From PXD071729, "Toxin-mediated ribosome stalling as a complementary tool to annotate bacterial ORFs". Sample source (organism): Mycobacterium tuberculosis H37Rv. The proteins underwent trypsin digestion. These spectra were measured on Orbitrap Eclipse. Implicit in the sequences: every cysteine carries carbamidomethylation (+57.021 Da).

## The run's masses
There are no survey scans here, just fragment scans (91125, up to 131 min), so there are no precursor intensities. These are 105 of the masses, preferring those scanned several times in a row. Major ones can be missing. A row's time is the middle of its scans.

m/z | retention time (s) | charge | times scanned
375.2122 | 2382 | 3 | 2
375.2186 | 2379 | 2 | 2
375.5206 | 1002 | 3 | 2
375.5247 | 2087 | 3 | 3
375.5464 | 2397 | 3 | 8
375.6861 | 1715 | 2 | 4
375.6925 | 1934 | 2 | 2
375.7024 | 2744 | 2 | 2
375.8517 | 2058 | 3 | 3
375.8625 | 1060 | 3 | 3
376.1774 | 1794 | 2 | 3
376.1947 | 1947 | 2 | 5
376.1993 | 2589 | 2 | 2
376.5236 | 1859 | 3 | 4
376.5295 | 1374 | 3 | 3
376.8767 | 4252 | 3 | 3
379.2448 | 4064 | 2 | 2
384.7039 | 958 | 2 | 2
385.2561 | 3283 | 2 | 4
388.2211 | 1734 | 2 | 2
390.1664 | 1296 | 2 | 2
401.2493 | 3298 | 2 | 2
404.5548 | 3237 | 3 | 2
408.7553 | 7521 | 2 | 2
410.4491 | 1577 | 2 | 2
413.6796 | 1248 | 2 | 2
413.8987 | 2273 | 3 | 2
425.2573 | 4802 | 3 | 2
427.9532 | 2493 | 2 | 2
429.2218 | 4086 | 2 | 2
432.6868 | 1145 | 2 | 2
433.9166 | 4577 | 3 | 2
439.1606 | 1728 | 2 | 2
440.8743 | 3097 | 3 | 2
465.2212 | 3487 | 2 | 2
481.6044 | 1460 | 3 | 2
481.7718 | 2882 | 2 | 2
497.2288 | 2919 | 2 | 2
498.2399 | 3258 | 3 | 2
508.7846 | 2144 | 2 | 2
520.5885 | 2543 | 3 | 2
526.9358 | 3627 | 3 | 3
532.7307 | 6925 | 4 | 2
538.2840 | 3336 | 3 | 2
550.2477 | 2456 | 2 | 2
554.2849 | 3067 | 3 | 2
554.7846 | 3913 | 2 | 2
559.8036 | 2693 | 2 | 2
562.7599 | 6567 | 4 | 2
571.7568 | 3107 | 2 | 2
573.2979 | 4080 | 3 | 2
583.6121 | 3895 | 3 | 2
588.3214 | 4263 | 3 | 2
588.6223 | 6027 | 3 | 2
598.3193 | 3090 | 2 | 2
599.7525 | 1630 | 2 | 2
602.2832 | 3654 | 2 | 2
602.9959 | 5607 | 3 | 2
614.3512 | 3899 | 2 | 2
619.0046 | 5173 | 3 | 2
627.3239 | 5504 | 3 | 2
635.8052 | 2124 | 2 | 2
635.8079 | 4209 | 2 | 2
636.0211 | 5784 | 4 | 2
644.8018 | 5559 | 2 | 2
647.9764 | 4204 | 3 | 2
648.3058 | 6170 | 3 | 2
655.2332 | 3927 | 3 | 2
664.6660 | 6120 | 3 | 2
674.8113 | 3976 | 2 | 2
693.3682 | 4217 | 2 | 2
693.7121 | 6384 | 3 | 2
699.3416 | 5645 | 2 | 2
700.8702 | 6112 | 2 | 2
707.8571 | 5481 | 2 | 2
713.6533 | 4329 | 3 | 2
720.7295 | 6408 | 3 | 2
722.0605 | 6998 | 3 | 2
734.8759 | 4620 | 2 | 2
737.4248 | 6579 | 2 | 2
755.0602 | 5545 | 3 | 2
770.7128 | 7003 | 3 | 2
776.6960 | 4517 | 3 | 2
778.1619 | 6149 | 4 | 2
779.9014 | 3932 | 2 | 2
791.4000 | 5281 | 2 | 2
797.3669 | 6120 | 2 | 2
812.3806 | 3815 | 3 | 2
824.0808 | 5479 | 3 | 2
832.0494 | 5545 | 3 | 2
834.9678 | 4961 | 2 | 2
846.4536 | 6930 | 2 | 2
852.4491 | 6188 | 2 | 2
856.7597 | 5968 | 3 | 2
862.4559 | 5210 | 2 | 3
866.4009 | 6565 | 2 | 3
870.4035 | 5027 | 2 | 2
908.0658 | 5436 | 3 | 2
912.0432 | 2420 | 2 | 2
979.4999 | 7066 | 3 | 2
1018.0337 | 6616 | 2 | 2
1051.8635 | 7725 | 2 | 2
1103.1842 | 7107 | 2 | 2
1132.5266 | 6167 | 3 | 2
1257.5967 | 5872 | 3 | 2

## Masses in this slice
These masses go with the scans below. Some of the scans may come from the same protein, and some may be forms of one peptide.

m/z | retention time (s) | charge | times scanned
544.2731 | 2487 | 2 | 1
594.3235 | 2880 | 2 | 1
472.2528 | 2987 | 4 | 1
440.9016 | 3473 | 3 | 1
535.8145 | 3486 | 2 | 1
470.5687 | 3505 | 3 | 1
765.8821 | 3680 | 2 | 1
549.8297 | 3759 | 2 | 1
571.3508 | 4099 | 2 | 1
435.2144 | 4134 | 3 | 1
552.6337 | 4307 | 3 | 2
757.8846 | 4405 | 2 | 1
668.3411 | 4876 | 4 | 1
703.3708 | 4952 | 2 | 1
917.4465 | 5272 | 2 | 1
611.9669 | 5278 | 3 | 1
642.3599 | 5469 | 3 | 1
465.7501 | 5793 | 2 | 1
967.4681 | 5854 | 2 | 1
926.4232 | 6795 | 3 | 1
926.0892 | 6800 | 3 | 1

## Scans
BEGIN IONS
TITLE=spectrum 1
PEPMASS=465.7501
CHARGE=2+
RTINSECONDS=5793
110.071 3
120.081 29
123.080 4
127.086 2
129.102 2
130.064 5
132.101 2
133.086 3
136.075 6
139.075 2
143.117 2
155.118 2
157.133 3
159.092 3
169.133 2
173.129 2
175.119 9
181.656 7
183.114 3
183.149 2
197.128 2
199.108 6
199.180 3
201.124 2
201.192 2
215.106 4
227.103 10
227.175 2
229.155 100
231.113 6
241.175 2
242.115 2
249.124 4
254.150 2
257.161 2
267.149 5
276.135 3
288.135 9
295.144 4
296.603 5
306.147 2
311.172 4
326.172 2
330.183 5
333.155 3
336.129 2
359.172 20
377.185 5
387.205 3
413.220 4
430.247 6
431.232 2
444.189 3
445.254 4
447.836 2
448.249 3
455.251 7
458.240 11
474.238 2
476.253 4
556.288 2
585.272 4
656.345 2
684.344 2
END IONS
Matched peaks: 229.155 -> y2; 120.081 -> immonium F; 359.172 -> b4-H2O; 458.240 -> b5-H2O; 227.103 -> internal-PE; 288.135 -> internal-GFT-H2O; 455.251 -> y4; 199.108 -> internal-PE-CO; 231.113 -> internal-FT-H2O; 377.185 -> b4; 249.124 -> internal-FT; 476.253 -> b5; 276.135 -> b3; 183.114 -> internal-TV-H2O; 173.129 -> internal-TV-CO; 684.344 -> b7-H2O; 201.124 -> internal-TV; 306.147 -> internal-GFT; 326.172 -> internal-VPE; 132.101 -> y1; 197.128 -> internal-VP; 169.133 -> internal-VP-CO
Suggested sequence: AGFTVPEPL, near certain, 98%
Protein: Hydroxymycolate synthase MmaA4 (mmaA4, Q79FX8)

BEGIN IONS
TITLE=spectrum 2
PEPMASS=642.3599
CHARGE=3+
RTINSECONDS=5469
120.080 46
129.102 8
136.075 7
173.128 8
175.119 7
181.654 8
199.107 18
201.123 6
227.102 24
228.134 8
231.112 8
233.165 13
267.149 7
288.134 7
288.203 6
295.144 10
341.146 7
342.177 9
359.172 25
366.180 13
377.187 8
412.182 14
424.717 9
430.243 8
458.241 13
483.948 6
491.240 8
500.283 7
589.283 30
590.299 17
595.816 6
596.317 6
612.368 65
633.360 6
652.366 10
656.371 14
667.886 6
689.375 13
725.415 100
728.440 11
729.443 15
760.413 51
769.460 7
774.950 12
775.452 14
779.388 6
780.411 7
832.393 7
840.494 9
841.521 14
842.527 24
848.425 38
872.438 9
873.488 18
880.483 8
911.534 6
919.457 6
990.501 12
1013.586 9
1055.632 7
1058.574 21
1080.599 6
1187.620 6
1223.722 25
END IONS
Matched peaks: 725.415 -> y12++; 612.368 -> y10++; 120.080 -> immonium F; 1223.722 -> y10; 359.172 -> b4-H2O; 775.452 -> y13++ isotope; 458.241 -> b5-H2O; 774.950 -> y13++; 1013.586 -> y8; 129.102 -> y1-H2O; 377.187 -> b4; 136.075 -> immonium Y; 667.886 -> y11-H2O++
Suggested sequence: AGFTVPEPLSLRPHYIK, very likely, 90%
Protein: Hydroxymycolate synthase MmaA4 (mmaA4, Q79FX8)
Likely also present: ASTLAAIGVPDLR (2+, m/z 642.37): 175.119 -> y1; 288.203 -> y2; 500.283 -> y4; 656.371 -> y6; 769.460 -> y7; 840.494 -> y8; 911.534 -> y9

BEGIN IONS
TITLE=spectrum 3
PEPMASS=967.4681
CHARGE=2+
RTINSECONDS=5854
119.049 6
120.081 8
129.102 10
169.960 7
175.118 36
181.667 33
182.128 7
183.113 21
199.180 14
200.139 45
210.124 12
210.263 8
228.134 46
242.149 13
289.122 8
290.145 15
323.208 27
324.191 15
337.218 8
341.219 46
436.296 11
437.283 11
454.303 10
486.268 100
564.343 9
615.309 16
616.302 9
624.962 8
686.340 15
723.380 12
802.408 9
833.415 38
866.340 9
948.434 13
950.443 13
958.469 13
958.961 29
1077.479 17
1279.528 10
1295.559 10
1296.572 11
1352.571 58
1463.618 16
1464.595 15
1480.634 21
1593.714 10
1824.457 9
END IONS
Matched peaks: 486.268 -> y4; 1352.571 -> y11; 228.134 -> b2; 341.219 -> b3; 200.139 -> a2; 833.415 -> y7; 175.118 -> y1; 958.961 -> precursor-NH3++; 323.208 -> b3-H2O; 1480.634 -> y12; 1077.479 -> y9; 615.309 -> y5; 1463.618 -> y12-NH3; 324.191 -> b3-NH3; 290.145 -> y2; 686.340 -> y6; 242.149 -> internal-LQ; 958.469 -> precursor-H2O++; 948.434 -> y8; 210.124 -> b2-H2O; 1296.572 -> y10 isotope; 437.283 -> b4-NH3; 436.296 -> b4-H2O; 1593.714 -> y13; 454.303 -> b4; 1295.559 -> y10; 564.343 -> b5-H2O; 120.081 -> immonium F
Suggested sequence: QVLLQGW[Dioxidation]EDFAEPVDR, very likely, 90%
Protein: Hydroxymycolate synthase MmaA4 (mmaA4, Q79FX8)

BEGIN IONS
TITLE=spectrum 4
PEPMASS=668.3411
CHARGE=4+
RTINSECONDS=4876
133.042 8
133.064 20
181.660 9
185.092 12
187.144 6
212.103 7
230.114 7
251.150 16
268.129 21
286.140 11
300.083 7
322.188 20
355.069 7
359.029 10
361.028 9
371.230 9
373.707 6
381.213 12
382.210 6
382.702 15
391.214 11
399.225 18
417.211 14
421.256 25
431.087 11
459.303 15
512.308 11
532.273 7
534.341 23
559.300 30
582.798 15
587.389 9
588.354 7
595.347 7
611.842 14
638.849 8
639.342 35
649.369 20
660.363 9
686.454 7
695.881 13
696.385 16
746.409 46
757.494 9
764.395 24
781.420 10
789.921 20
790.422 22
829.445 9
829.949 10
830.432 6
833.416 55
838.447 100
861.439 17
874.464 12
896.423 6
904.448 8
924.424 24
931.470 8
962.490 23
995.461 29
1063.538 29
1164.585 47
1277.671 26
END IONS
Matched peaks: 838.447 -> y16++; 1164.585 -> y11; 746.409 -> y7; 639.342 -> y12++; 559.300 -> y16+++; 995.461 -> b9; 1063.538 -> y10; 1277.671 -> y12; 421.256 -> b4; 924.424 -> b8; 764.395 -> b7; 534.341 -> b5; 962.490 -> y9; 790.422 -> y15++ isotope; 268.129 -> internal-PST-H2O; 322.188 -> b3; 789.921 -> y15++; 649.369 -> b6; 399.225 -> internal-AVLD; 861.439 -> y8; 696.385 -> y13++ isotope; 251.150 -> b2; 582.798 -> y11++; 382.702 -> b7++; 459.303 -> y4; 695.881 -> y13++; 185.092 -> internal-PS; 286.140 -> internal-PST; 512.308 -> internal-PSTIL; 829.949 -> y16-H2O++ isotope; 829.445 -> y16-H2O++; 133.042 -> immonium C(cam); 532.273 -> y10++
Suggested sequence: LHAVLDDCAPSTILTTTDSAEGVRK, near certain, 99%
Protein: Long-chain-fatty-acid--AMP ligase FadD32 (fadD32, O53580)

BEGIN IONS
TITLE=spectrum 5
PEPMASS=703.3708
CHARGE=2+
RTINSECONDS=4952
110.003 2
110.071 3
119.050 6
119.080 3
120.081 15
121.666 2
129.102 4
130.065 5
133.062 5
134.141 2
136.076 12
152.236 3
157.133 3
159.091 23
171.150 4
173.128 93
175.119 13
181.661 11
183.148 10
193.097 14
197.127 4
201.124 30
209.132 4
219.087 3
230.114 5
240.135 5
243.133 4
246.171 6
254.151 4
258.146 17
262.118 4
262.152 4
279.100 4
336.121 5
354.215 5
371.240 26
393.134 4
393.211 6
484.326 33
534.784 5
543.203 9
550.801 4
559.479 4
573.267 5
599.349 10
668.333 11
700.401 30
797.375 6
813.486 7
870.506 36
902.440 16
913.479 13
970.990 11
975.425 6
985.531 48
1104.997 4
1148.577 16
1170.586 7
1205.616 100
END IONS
Matched peaks: 1205.616 -> y11; 173.128 -> a2; 985.531 -> y9; 870.506 -> y8; 484.326 -> y4; 700.401 -> y6; 201.124 -> b2; 371.240 -> y3; 258.146 -> b3; 175.119 -> y1; 136.076 -> immonium Y; 599.349 -> y5; 813.486 -> y7; 354.215 -> y3-NH3; 240.135 -> b3-H2O; 336.121 -> internal-GYD; 197.127 -> internal-PV; 279.100 -> internal-YD
Suggested sequence: TVGYDGLTDIPVR, near certain, 99%
Protein: Carboxylesterase NlhH (nlhH, P9WK87)

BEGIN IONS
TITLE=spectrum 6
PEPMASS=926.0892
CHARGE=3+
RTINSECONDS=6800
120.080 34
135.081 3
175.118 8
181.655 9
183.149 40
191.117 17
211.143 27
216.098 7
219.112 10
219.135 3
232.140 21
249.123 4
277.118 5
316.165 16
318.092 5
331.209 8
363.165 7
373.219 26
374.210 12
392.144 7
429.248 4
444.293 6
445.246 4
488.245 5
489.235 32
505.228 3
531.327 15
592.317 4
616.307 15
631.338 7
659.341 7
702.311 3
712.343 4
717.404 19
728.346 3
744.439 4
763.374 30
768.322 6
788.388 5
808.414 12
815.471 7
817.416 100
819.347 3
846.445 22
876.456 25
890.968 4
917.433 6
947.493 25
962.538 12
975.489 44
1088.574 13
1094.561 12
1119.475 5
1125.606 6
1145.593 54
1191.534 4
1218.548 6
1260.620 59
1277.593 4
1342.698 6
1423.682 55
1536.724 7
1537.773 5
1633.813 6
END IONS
Matched peaks: 120.080 -> immonium F; 763.374 -> y6; 373.219 -> y3; 876.456 -> y7; 947.493 -> y8; 616.307 -> y5; 1094.561 -> y9; 175.118 -> y1; 392.144 -> b3; 1218.548 -> b10; 768.322 -> b13++; 488.245 -> y4; 277.118 -> b2; 1119.475 -> b9; 318.092 -> internal-SDD; 249.123 -> a2; 505.228 -> b4
Suggested sequence: FEDIQAHYDVSDDFFALFQDPTR, near certain, 99%
Protein: Hydroxymycolate synthase MmaA4 (mmaA4, Q79FX8)
Likely also present: AFPLYDGLEEWSLVGR (2+, m/z 926.47): 219.112 -> b2; 232.140 -> y2; 316.165 -> b3; 331.209 -> y3; 429.248 -> b4; 444.293 -> y4; 531.327 -> y5; 717.404 -> y6; 846.445 -> y7; 975.489 -> y8; 1088.574 -> y9; 1145.593 -> y10; 1260.620 -> y11; 1423.682 -> y12; 1633.813 -> y14

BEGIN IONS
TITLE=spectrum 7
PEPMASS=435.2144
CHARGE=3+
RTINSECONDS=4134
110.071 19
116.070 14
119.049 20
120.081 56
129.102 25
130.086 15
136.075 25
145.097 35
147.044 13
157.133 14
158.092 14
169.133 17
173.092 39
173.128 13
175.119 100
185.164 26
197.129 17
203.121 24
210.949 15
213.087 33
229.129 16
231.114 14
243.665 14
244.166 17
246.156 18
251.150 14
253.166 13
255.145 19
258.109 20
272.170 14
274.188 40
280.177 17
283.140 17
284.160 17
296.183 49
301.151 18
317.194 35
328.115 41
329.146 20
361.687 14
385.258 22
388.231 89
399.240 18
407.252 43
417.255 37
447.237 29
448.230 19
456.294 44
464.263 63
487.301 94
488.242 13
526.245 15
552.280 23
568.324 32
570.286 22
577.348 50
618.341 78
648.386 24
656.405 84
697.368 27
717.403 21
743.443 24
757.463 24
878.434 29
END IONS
Matched peaks: 175.119 -> y1; 464.263 -> y3; 577.348 -> y4; 328.115 -> internal-PDD; 274.188 -> y2; 173.092 -> a2; 447.237 -> y3-NH3; 878.434 -> y7; 648.386 -> y5; 552.280 -> y10++; 258.109 -> b3; 329.146 -> b4; 301.151 -> a4; 158.092 -> y1-NH3; 488.242 -> y8++
Suggested sequence: AEGAPDDALW[Trp->Kynurenin]VR, very likely, 90%
Protein: Long-chain-fatty-acid--AMP ligase FadD32 (fadD32, O53580)

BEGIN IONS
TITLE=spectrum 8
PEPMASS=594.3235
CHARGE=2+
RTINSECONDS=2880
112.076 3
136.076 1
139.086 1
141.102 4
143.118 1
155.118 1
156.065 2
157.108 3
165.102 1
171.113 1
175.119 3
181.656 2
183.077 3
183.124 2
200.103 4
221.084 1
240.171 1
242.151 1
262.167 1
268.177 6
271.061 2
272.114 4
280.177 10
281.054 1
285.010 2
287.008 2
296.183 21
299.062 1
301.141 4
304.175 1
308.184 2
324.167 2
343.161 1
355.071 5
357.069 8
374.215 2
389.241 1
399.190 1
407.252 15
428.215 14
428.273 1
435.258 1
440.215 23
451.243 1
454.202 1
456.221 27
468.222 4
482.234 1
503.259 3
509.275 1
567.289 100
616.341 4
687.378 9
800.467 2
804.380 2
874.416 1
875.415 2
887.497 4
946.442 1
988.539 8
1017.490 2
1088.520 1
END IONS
Matched peaks: 687.378 -> y6; 988.539 -> y9; 200.103 -> b2; 887.497 -> y8; 616.341 -> y5; 183.077 -> b2-NH3; 175.119 -> y1; 157.108 -> y1-H2O; 503.259 -> y4; 800.467 -> y7; 374.215 -> y3
Suggested sequence: AQTSIALEAQR, very likely, 90%
Protein: Protease Rv3090 (Rv3090, O05769)

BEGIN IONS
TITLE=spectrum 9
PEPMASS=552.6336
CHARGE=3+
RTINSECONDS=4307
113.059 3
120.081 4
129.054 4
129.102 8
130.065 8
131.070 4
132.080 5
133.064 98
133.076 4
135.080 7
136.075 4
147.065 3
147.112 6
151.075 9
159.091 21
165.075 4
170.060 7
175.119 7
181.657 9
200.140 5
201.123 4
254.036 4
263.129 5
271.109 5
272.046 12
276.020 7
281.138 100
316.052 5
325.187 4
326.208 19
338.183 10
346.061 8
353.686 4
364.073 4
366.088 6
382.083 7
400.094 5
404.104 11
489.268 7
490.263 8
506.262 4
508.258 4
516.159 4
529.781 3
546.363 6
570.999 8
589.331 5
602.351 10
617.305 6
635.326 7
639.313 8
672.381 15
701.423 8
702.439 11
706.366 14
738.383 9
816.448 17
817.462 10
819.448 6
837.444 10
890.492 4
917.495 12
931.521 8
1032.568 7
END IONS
Matched peaks: 706.366 -> b8; 338.183 -> y2; 602.351 -> b13++; 837.444 -> y7; 738.383 -> y6; 639.313 -> y5; 175.119 -> y1; 635.326 -> b7; 617.305 -> b7-H2O; 819.448 -> b9; 136.075 -> immonium Y; 353.686 -> b8++
Suggested sequence: AHAVGAQAIVVSVDYR, very likely, 90%
Protein: Carboxylesterase NlhH (nlhH, P9WK87)
Likely also present: WTDVIDQVK (2+, m/z 552.29): 147.112 -> y1; 489.268 -> y4; 701.423 -> y6; 816.448 -> y7; 917.495 -> y8

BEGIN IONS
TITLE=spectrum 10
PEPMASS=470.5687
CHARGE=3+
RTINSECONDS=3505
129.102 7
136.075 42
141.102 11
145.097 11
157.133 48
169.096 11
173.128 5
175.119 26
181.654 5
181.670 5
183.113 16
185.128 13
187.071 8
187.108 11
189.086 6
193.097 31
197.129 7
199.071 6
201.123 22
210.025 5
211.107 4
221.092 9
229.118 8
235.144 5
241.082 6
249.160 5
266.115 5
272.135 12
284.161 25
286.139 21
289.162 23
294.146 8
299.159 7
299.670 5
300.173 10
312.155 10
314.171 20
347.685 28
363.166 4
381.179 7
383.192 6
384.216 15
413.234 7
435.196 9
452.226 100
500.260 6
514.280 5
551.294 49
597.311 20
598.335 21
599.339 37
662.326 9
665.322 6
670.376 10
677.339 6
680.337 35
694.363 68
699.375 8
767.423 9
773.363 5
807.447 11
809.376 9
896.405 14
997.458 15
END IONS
Matched peaks: 452.226 -> y3; 551.294 -> y4; 157.133 -> a2; 136.075 -> immonium Y; 680.337 -> y5; 175.119 -> y1; 289.162 -> y2; 201.123 -> internal-VT; 314.171 -> b3; 183.113 -> internal-VT-H2O; 997.458 -> y8; 896.405 -> y7; 185.128 -> b2; 272.135 -> y2-NH3; 662.326 -> y5-H2O; 809.376 -> y6; 435.196 -> y3-NH3; 229.118 -> internal-EV; 413.234 -> b4; 189.086 -> internal-TS; 173.128 -> internal-VT-CO; 514.280 -> b5; 211.107 -> internal-EV-H2O
Suggested sequence: AIEVTSEEVYNR, near certain, 99%
Protein: Hydroxymycolate synthase MmaA4 (mmaA4, Q79FX8)
Likely also present: GYVDAVIPPSHTR (3+, m/z 471.25): 221.092 -> b2; 500.260 -> y4; 597.311 -> y5; 694.363 -> y6; 807.447 -> y7

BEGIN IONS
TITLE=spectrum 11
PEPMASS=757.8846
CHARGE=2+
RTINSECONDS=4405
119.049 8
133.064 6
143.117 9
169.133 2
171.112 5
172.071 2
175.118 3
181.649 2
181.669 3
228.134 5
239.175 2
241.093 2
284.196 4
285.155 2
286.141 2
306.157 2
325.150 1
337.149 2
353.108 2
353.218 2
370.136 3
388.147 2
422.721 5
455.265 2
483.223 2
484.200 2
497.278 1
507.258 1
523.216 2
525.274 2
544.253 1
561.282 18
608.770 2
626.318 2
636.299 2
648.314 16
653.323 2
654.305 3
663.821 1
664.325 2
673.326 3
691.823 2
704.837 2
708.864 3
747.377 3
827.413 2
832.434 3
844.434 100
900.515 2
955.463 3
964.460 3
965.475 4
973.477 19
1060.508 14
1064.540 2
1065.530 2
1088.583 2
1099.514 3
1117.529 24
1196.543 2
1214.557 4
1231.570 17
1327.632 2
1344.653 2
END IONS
Matched peaks: 844.434 -> y8; 1117.529 -> y11; 973.477 -> y9; 561.282 -> y5; 1231.570 -> y12; 648.314 -> y6; 1060.508 -> y10; 143.117 -> a2; 171.112 -> b2; 422.721 -> y8++; 228.134 -> internal-LN; 284.196 -> b3; 1214.557 -> y12-NH3; 654.305 -> b7-NH3; 1099.514 -> y11-H2O; 175.118 -> y1; 955.463 -> y9-H2O; 747.377 -> y7; 1344.653 -> y13; 827.413 -> y8-NH3; 1327.632 -> y13-NH3; 172.071 -> internal-NG; 388.147 -> internal-NGSE; 664.325 -> y13-NH3++; 653.323 -> b7-H2O; 285.155 -> internal-LNG; 455.265 -> b5; 306.157 -> y2; 663.821 -> y13-H2O++; 544.253 -> y5-NH3
Suggested sequence: GILNGSEPVSPASMR, near certain, 99%
Protein: Long-chain-fatty-acid--AMP ligase FadD32 (fadD32, O53580)

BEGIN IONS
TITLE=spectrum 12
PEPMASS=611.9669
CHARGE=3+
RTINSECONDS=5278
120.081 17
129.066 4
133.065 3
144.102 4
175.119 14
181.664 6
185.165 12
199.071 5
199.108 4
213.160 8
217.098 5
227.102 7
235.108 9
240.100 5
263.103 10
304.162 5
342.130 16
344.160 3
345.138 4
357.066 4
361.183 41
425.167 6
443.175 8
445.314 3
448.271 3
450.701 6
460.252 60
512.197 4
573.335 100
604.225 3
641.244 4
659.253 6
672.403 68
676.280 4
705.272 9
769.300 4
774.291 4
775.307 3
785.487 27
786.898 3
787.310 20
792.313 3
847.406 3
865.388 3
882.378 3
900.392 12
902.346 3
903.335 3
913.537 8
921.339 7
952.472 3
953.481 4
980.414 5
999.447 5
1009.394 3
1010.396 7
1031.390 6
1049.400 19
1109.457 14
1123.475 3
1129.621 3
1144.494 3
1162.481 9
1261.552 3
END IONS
Matched peaks: 573.335 -> y5; 672.403 -> y6; 460.252 -> y4; 361.183 -> y3; 785.487 -> y7; 1049.400 -> b9; 120.081 -> immonium F; 342.130 -> internal-DPE; 175.119 -> y1; 185.165 -> internal-LV-CO; 263.103 -> b2; 235.108 -> a2; 1162.481 -> b10; 705.272 -> b6; 443.175 -> internal-PEDT; 213.160 -> internal-LV; 913.537 -> y8; 227.102 -> internal-PE; 921.339 -> b8; 1031.390 -> b9-H2O; 659.253 -> internal-PEDTSE; 304.162 -> y2; 345.138 -> internal-SEQ; 199.108 -> internal-PE-CO; 774.291 -> b7-H2O; 344.160 -> y3-NH3; 448.271 -> y8-H2O++; 903.335 -> b8-H2O; 1261.552 -> b11; 604.225 -> b5; 1129.621 -> y10
Suggested sequence: FDPEDTSEQLVIVGER, near certain, 99%
Protein: Long-chain-fatty-acid--AMP ligase FadD32 (fadD32, O53580)

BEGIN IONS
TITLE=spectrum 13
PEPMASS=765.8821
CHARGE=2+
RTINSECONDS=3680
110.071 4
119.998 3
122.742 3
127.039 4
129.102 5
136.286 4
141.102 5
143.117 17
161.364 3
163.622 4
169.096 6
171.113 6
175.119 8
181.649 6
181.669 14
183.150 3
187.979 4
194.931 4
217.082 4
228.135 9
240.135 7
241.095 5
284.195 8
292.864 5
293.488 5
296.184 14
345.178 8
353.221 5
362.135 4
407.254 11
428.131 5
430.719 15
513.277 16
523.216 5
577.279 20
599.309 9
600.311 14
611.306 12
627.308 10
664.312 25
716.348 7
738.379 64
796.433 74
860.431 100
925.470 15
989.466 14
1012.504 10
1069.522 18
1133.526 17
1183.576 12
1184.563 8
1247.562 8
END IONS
Relative to scan 11, this peptide measures about 16.00 Da heavier. Recurring here: scan 11's b2, b3 and y1. Moved by the same mass, divided by the ion's charge: scan 11's y5 to 577.279, y6 to 664.312, y8 to 860.431, y8++ to 430.719, y9 to 989.466.
Matched peaks: 860.431 -> y8; 796.433 -> y8-CH4SO; 664.312 -> y6; 577.279 -> y5; 1069.522 -> y11-CH4SO; 1133.526 -> y11; 143.117 -> a2; 513.277 -> y5-CH4SO; 430.719 -> y8++; 925.470 -> y9-CH4SO; 989.466 -> y9; 600.311 -> y6-CH4SO; 1183.576 -> y12-CH4SO; 1012.504 -> y10-CH4SO; 175.119 -> y1; 1247.562 -> y12; 284.195 -> b3; 171.113 -> b2
Suggested sequence: GILNGSEPVSPASM[Oxidation]R, near certain, 99%
Protein: Long-chain-fatty-acid--AMP ligase FadD32 (fadD32, O53580)

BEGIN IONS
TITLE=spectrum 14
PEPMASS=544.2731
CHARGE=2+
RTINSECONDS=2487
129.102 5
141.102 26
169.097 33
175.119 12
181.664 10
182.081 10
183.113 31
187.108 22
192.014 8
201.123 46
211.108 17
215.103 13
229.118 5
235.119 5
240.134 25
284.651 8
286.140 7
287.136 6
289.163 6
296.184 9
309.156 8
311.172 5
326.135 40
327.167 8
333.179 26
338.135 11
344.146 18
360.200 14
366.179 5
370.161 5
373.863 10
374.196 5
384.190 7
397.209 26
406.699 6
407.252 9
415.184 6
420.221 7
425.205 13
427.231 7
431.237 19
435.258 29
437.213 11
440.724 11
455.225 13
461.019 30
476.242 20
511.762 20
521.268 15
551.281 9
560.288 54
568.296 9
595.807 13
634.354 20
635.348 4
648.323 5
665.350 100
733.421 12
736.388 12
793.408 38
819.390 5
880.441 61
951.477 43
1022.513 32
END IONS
Matched peaks: 360.200 -> y4; 175.119 -> y1; 286.140 -> b3; 415.184 -> b4
Suggested sequence: GLDEVVDGAGR, very likely, 90%
Protein: Uncharacterized protein (ERS007739_04695, A0A916LFV4)
Likely also present: EVDVAPAASGAPHAAGGR (3+, m/z 544.94): 229.118 -> b2; 289.163 -> y3; 344.146 -> b3; 431.237 -> y5; 568.296 -> y6; 665.350 -> y7; 736.388 -> y8; 793.408 -> y9; 880.441 -> y10; 951.477 -> y11; 1022.513 -> y12

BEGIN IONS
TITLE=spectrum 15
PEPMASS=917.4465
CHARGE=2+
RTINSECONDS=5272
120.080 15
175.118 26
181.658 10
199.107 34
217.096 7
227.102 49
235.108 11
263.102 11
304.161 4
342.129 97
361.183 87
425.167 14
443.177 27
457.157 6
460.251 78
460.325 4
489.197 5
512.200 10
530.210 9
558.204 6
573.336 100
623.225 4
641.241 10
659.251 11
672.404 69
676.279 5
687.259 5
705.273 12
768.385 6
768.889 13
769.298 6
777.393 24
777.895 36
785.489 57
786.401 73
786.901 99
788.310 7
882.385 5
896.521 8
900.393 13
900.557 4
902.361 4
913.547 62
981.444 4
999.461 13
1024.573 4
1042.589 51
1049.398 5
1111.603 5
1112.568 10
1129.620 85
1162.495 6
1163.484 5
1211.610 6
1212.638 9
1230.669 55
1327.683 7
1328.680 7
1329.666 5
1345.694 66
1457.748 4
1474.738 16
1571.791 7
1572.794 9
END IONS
The same neutral mass as scan 12, in a different charge state and at about the same time. Recurring here: scan 12's y2, y3, y4, y5, y6, y7, y8 and y10.
Matched peaks: 573.336 -> y5; 786.901 -> y14++ isotope; 342.129 -> internal-DPE; 361.183 -> y3; 1129.620 -> y10; 460.251 -> y4; 786.401 -> y14++; 672.404 -> y6; 1345.694 -> y12; 913.547 -> y8; 785.489 -> y7; 1230.669 -> y11; 1042.589 -> y9; 227.102 -> internal-PE; 777.895 -> y14-H2O++ isotope; 199.107 -> internal-PE-CO; 443.177 -> internal-PEDT; 175.118 -> y1; 777.393 -> y14-H2O++; 1474.738 -> y13; 120.080 -> immonium F; 705.273 -> b6; 659.251 -> internal-PEDTSE; 235.108 -> a2; 263.102 -> b2; 530.210 -> internal-PEDTS; 1572.794 -> y14 isotope; 896.521 -> y8-NH3; 1571.791 -> y14; 1328.680 -> y12-NH3; 1327.683 -> y12-H2O; 1162.495 -> b10; 457.157 -> internal-DPED; 489.197 -> b4; 1049.398 -> b9; 1111.603 -> y10-H2O; 687.259 -> b6-H2O; 304.161 -> y2; 1024.573 -> y9-H2O
Suggested sequence: FDPEDTSEQLVIVGER, near certain, 99%
Protein: Long-chain-fatty-acid--AMP ligase FadD32 (fadD32, O53580)

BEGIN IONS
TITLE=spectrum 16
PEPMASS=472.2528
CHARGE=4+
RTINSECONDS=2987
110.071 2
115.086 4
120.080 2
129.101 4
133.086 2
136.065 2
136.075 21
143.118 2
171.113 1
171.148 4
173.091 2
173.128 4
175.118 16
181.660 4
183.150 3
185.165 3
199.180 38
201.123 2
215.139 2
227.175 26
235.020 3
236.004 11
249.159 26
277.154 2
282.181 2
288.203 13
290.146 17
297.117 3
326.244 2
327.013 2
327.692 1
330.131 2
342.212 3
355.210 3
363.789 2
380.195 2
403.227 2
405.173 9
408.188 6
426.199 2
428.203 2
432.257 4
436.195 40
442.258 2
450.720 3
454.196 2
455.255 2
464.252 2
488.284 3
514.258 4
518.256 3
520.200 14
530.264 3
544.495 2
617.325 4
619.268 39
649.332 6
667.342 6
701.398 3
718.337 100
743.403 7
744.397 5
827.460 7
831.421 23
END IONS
Matched peaks: 175.118 -> y1; 288.203 -> y2; 827.460 -> y7; 617.325 -> y5; 115.086 -> a2; 518.256 -> y4; 530.264 -> b10++; 110.071 -> immonium H; 403.227 -> y3
Suggested sequence: AAGTHKLDHQPIVDDIR, very likely, 90%
Protein: Long-chain-fatty-acid--AMP ligase FadD32 (fadD32, O53580)
Likely also present: ILVVDDDR (2+, m/z 472.76): 227.175 -> b2; 290.146 -> y2; 326.244 -> b3; 405.173 -> y3; 520.200 -> y4; 619.268 -> y5; 718.337 -> y6; 831.421 -> y7

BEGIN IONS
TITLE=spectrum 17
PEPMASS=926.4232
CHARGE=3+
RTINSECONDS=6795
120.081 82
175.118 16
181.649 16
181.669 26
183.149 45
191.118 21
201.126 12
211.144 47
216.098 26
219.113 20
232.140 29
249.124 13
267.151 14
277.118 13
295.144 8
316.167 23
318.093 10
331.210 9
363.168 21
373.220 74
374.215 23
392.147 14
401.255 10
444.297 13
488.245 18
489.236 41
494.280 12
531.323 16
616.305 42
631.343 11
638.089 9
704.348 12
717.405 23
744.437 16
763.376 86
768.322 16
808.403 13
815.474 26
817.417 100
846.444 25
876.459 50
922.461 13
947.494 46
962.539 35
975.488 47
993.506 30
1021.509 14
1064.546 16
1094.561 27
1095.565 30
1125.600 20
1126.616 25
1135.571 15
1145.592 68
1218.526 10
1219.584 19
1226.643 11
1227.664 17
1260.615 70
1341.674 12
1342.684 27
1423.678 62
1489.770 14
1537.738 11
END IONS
Matched peaks: 763.376 -> y6; 120.081 -> immonium F; 373.220 -> y3; 876.459 -> y7; 947.494 -> y8; 616.305 -> y5; 1095.565 -> y9 isotope; 1094.561 -> y9; 488.245 -> y4; 175.118 -> y1; 768.322 -> b13++; 392.147 -> b3; 249.124 -> a2; 277.118 -> b2; 1218.526 -> b10; 318.093 -> internal-SDD
Suggested sequence: FEDIQAHYDVSDDFFALFQDPTR isolated at M+1, near certain, 99%
Protein: Hydroxymycolate synthase MmaA4 (mmaA4, Q79FX8)

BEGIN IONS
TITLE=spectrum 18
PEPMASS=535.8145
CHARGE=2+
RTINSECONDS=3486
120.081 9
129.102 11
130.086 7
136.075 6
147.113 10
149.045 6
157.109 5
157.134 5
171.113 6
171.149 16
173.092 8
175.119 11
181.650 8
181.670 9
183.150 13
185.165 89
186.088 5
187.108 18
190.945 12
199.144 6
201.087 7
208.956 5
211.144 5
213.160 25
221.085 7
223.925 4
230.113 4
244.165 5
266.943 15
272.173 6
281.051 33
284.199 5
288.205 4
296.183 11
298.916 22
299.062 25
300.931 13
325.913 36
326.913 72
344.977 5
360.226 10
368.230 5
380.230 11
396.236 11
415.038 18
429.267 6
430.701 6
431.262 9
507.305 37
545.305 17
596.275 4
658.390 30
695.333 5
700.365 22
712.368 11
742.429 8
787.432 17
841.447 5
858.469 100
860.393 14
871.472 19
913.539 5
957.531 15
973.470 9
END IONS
Matched peaks: 858.469 -> y8; 185.165 -> a2; 658.390 -> y6; 213.160 -> b2; 545.305 -> y5; 787.432 -> y7; 957.531 -> y9; 129.102 -> y1-H2O; 147.113 -> y1; 360.226 -> y3; 431.262 -> y4; 130.086 -> y1-NH3; 841.447 -> y8-NH3; 284.199 -> b3
Suggested sequence: LVAELNANVK, near certain, 99%
Protein: Probable DNA polymerase III subunit delta (holA, P71730)

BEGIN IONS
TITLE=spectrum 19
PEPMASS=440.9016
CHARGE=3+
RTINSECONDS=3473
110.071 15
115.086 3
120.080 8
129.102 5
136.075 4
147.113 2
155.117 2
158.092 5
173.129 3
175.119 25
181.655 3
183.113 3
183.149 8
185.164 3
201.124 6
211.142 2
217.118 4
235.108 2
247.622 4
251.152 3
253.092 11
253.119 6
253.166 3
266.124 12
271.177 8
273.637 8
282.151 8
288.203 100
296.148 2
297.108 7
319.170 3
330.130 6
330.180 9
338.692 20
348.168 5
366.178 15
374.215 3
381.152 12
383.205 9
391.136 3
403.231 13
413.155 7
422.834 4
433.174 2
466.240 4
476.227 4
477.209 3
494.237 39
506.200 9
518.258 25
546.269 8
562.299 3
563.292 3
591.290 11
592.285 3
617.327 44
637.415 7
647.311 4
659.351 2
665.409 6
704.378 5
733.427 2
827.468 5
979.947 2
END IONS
Relative to scan 16, the neutral mass is about 565.30 Da lighter. Shared peaks include that scan's y1, y2, y3, y4, y5 and y7. Shifted by that mass, divided by the ion's charge: scan 16's b10++ to 247.622 (b4++ here).
Matched peaks: 288.203 -> y2; 617.327 -> y5; 494.237 -> b4; 518.258 -> y4; 175.119 -> y1; 110.071 -> immonium H; 366.178 -> b3; 403.231 -> y3; 266.124 -> internal-HQ; 381.152 -> internal-DHQ; 591.290 -> b5; 253.092 -> internal-DH; 183.149 -> internal-PI-CO; 271.177 -> y2-NH3; 330.130 -> internal-VDD; 201.124 -> a2; 348.168 -> b3-H2O; 827.468 -> y7; 704.378 -> b6; 158.092 -> y1-NH3; 476.227 -> b4-H2O; 247.622 -> b4++; 466.240 -> a4; 477.209 -> b4-NH3; 563.292 -> a5; 296.148 -> b5++; 211.142 -> internal-PI
Suggested sequence: LDHQPIVDDIR, near certain, 99%
Protein: Long-chain-fatty-acid--AMP ligase FadD32 (fadD32, O53580)

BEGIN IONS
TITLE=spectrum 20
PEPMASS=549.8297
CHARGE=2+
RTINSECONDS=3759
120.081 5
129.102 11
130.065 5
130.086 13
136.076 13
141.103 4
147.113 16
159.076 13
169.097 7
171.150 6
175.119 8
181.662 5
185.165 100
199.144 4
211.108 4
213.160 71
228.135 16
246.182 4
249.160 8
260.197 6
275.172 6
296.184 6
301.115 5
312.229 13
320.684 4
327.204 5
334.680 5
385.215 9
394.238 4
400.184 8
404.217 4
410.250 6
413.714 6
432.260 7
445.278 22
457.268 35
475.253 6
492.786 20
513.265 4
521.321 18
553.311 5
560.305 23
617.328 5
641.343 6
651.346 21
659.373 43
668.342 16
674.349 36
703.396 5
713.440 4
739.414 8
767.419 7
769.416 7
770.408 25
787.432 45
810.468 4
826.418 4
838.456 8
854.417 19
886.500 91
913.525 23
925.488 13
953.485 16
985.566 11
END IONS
Matched peaks: 185.165 -> a2; 886.500 -> y10; 213.160 -> b2; 787.432 -> y9; 674.349 -> y8; 770.408 -> y9-NH3; 147.113 -> y1; 130.086 -> y1-NH3; 312.229 -> b3; 129.102 -> y1-H2O; 985.566 -> y11; 385.215 -> y9-H2O++; 769.416 -> y9-H2O; 275.172 -> y3; 475.253 -> y5; 171.150 -> internal-VV-CO; 617.328 -> y7; 404.217 -> y4; 199.144 -> internal-VV
Suggested sequence: IVVLGAAAEAGK, near certain, 99%
Protein: Probable DNA polymerase III subunit delta (holA, P71730)
Likely also present: DAPIRDWVK (2+, m/z 550.30): 246.182 -> y2; 432.260 -> y3; 553.311 -> b5; 668.342 -> b6; 854.417 -> b7; 913.525 -> y7; 953.485 -> b8

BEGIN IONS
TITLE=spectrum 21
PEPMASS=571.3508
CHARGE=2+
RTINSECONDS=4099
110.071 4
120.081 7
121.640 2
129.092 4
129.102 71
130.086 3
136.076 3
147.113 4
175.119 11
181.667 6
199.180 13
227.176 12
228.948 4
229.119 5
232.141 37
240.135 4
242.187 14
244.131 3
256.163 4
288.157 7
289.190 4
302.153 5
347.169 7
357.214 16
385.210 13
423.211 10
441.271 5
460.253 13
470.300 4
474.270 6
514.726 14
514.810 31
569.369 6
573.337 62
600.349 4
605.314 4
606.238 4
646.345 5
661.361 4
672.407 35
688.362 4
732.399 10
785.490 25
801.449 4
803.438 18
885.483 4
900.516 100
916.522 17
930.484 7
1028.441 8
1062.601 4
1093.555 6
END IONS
Matched peaks: 900.516 -> y8; 573.337 -> y5; 232.141 -> y2; 672.407 -> y6; 514.810 -> y9++; 785.490 -> y7; 357.214 -> b3; 242.187 -> b2; 460.253 -> y4; 199.180 -> internal-II-CO; 227.176 -> internal-II; 175.119 -> y1; 347.169 -> y3; 569.369 -> b5; 441.271 -> internal-DLVI; 229.119 -> internal-DL; 470.300 -> b4; 244.131 -> internal-KD
Suggested sequence: IKDLVIIDGR, near certain, 99%
Protein: Long-chain-fatty-acid--AMP ligase FadD32 (fadD32, O53580)

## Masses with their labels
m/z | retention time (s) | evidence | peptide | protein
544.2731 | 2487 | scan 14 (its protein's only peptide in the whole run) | GLDEVVDGAGR | Uncharacterized protein (A0A916LFV4) (rests on one peptide)
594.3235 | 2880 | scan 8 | AQTSIALEAQR | Rv3090
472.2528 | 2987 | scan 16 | AAGTHKLDHQPIVDDIR | fadD32
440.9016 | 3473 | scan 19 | LDHQPIVDDIR | fadD32
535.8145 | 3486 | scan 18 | LVAELNANVK | holA
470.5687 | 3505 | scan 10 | AIEVTSEEVYNR | mmaA4
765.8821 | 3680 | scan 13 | GILNGSEPVSPASM[Oxidation]R | fadD32
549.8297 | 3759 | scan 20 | IVVLGAAAEAGK | holA
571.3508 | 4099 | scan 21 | IKDLVIIDGR | fadD32
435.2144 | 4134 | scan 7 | AEGAPDDALW[Trp->Kynurenin]VR | fadD32
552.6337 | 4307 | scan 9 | AHAVGAQAIVVSVDYR | nlhH
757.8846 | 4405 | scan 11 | GILNGSEPVSPASMR | fadD32
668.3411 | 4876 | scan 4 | LHAVLDDCAPSTILTTTDSAEGVRK | fadD32
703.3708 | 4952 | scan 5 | TVGYDGLTDIPVR | nlhH
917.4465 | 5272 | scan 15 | FDPEDTSEQLVIVGER | fadD32
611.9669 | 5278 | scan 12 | FDPEDTSEQLVIVGER | fadD32
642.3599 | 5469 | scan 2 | AGFTVPEPLSLRPHYIK | mmaA4
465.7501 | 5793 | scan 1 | AGFTVPEPL | mmaA4
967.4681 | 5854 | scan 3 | QVLLQGW[Dioxidation]EDFAEPVDR | mmaA4
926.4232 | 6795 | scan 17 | FEDIQAHYDVSDDFFALFQDPTR isolated at M+1 | mmaA4
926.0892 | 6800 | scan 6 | FEDIQAHYDVSDDFFALFQDPTR | mmaA4

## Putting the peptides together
- Scans 1, 2, 3, 6, 10 and 17: 5 peptides of Hydroxymycolate synthase MmaA4 (mmaA4, Q79FX8). These scans cover residues 18-40, 126-141, 227-243 and 259-270 of its 301 residues.
- Scans 4, 7, 11, 12, 13, 15, 16, 19 and 21: 7 peptides of Long-chain-fatty-acid--AMP ligase FadD32 (fadD32, O53580). These scans cover residues 127-151, 316-330, 462-473, 491-500 and 547-579 of its 637 residues.
- Scans 5 and 9: 2 peptides of Carboxylesterase NlhH (nlhH, P9WK87). These scans cover residues 58-70 and 106-121 of its 319 residues.
- Scans 18 and 20: 2 peptides of Probable DNA polymerase III subunit delta (holA, P71730). These scans cover residues 67-78 and 287-296 of its 322 residues.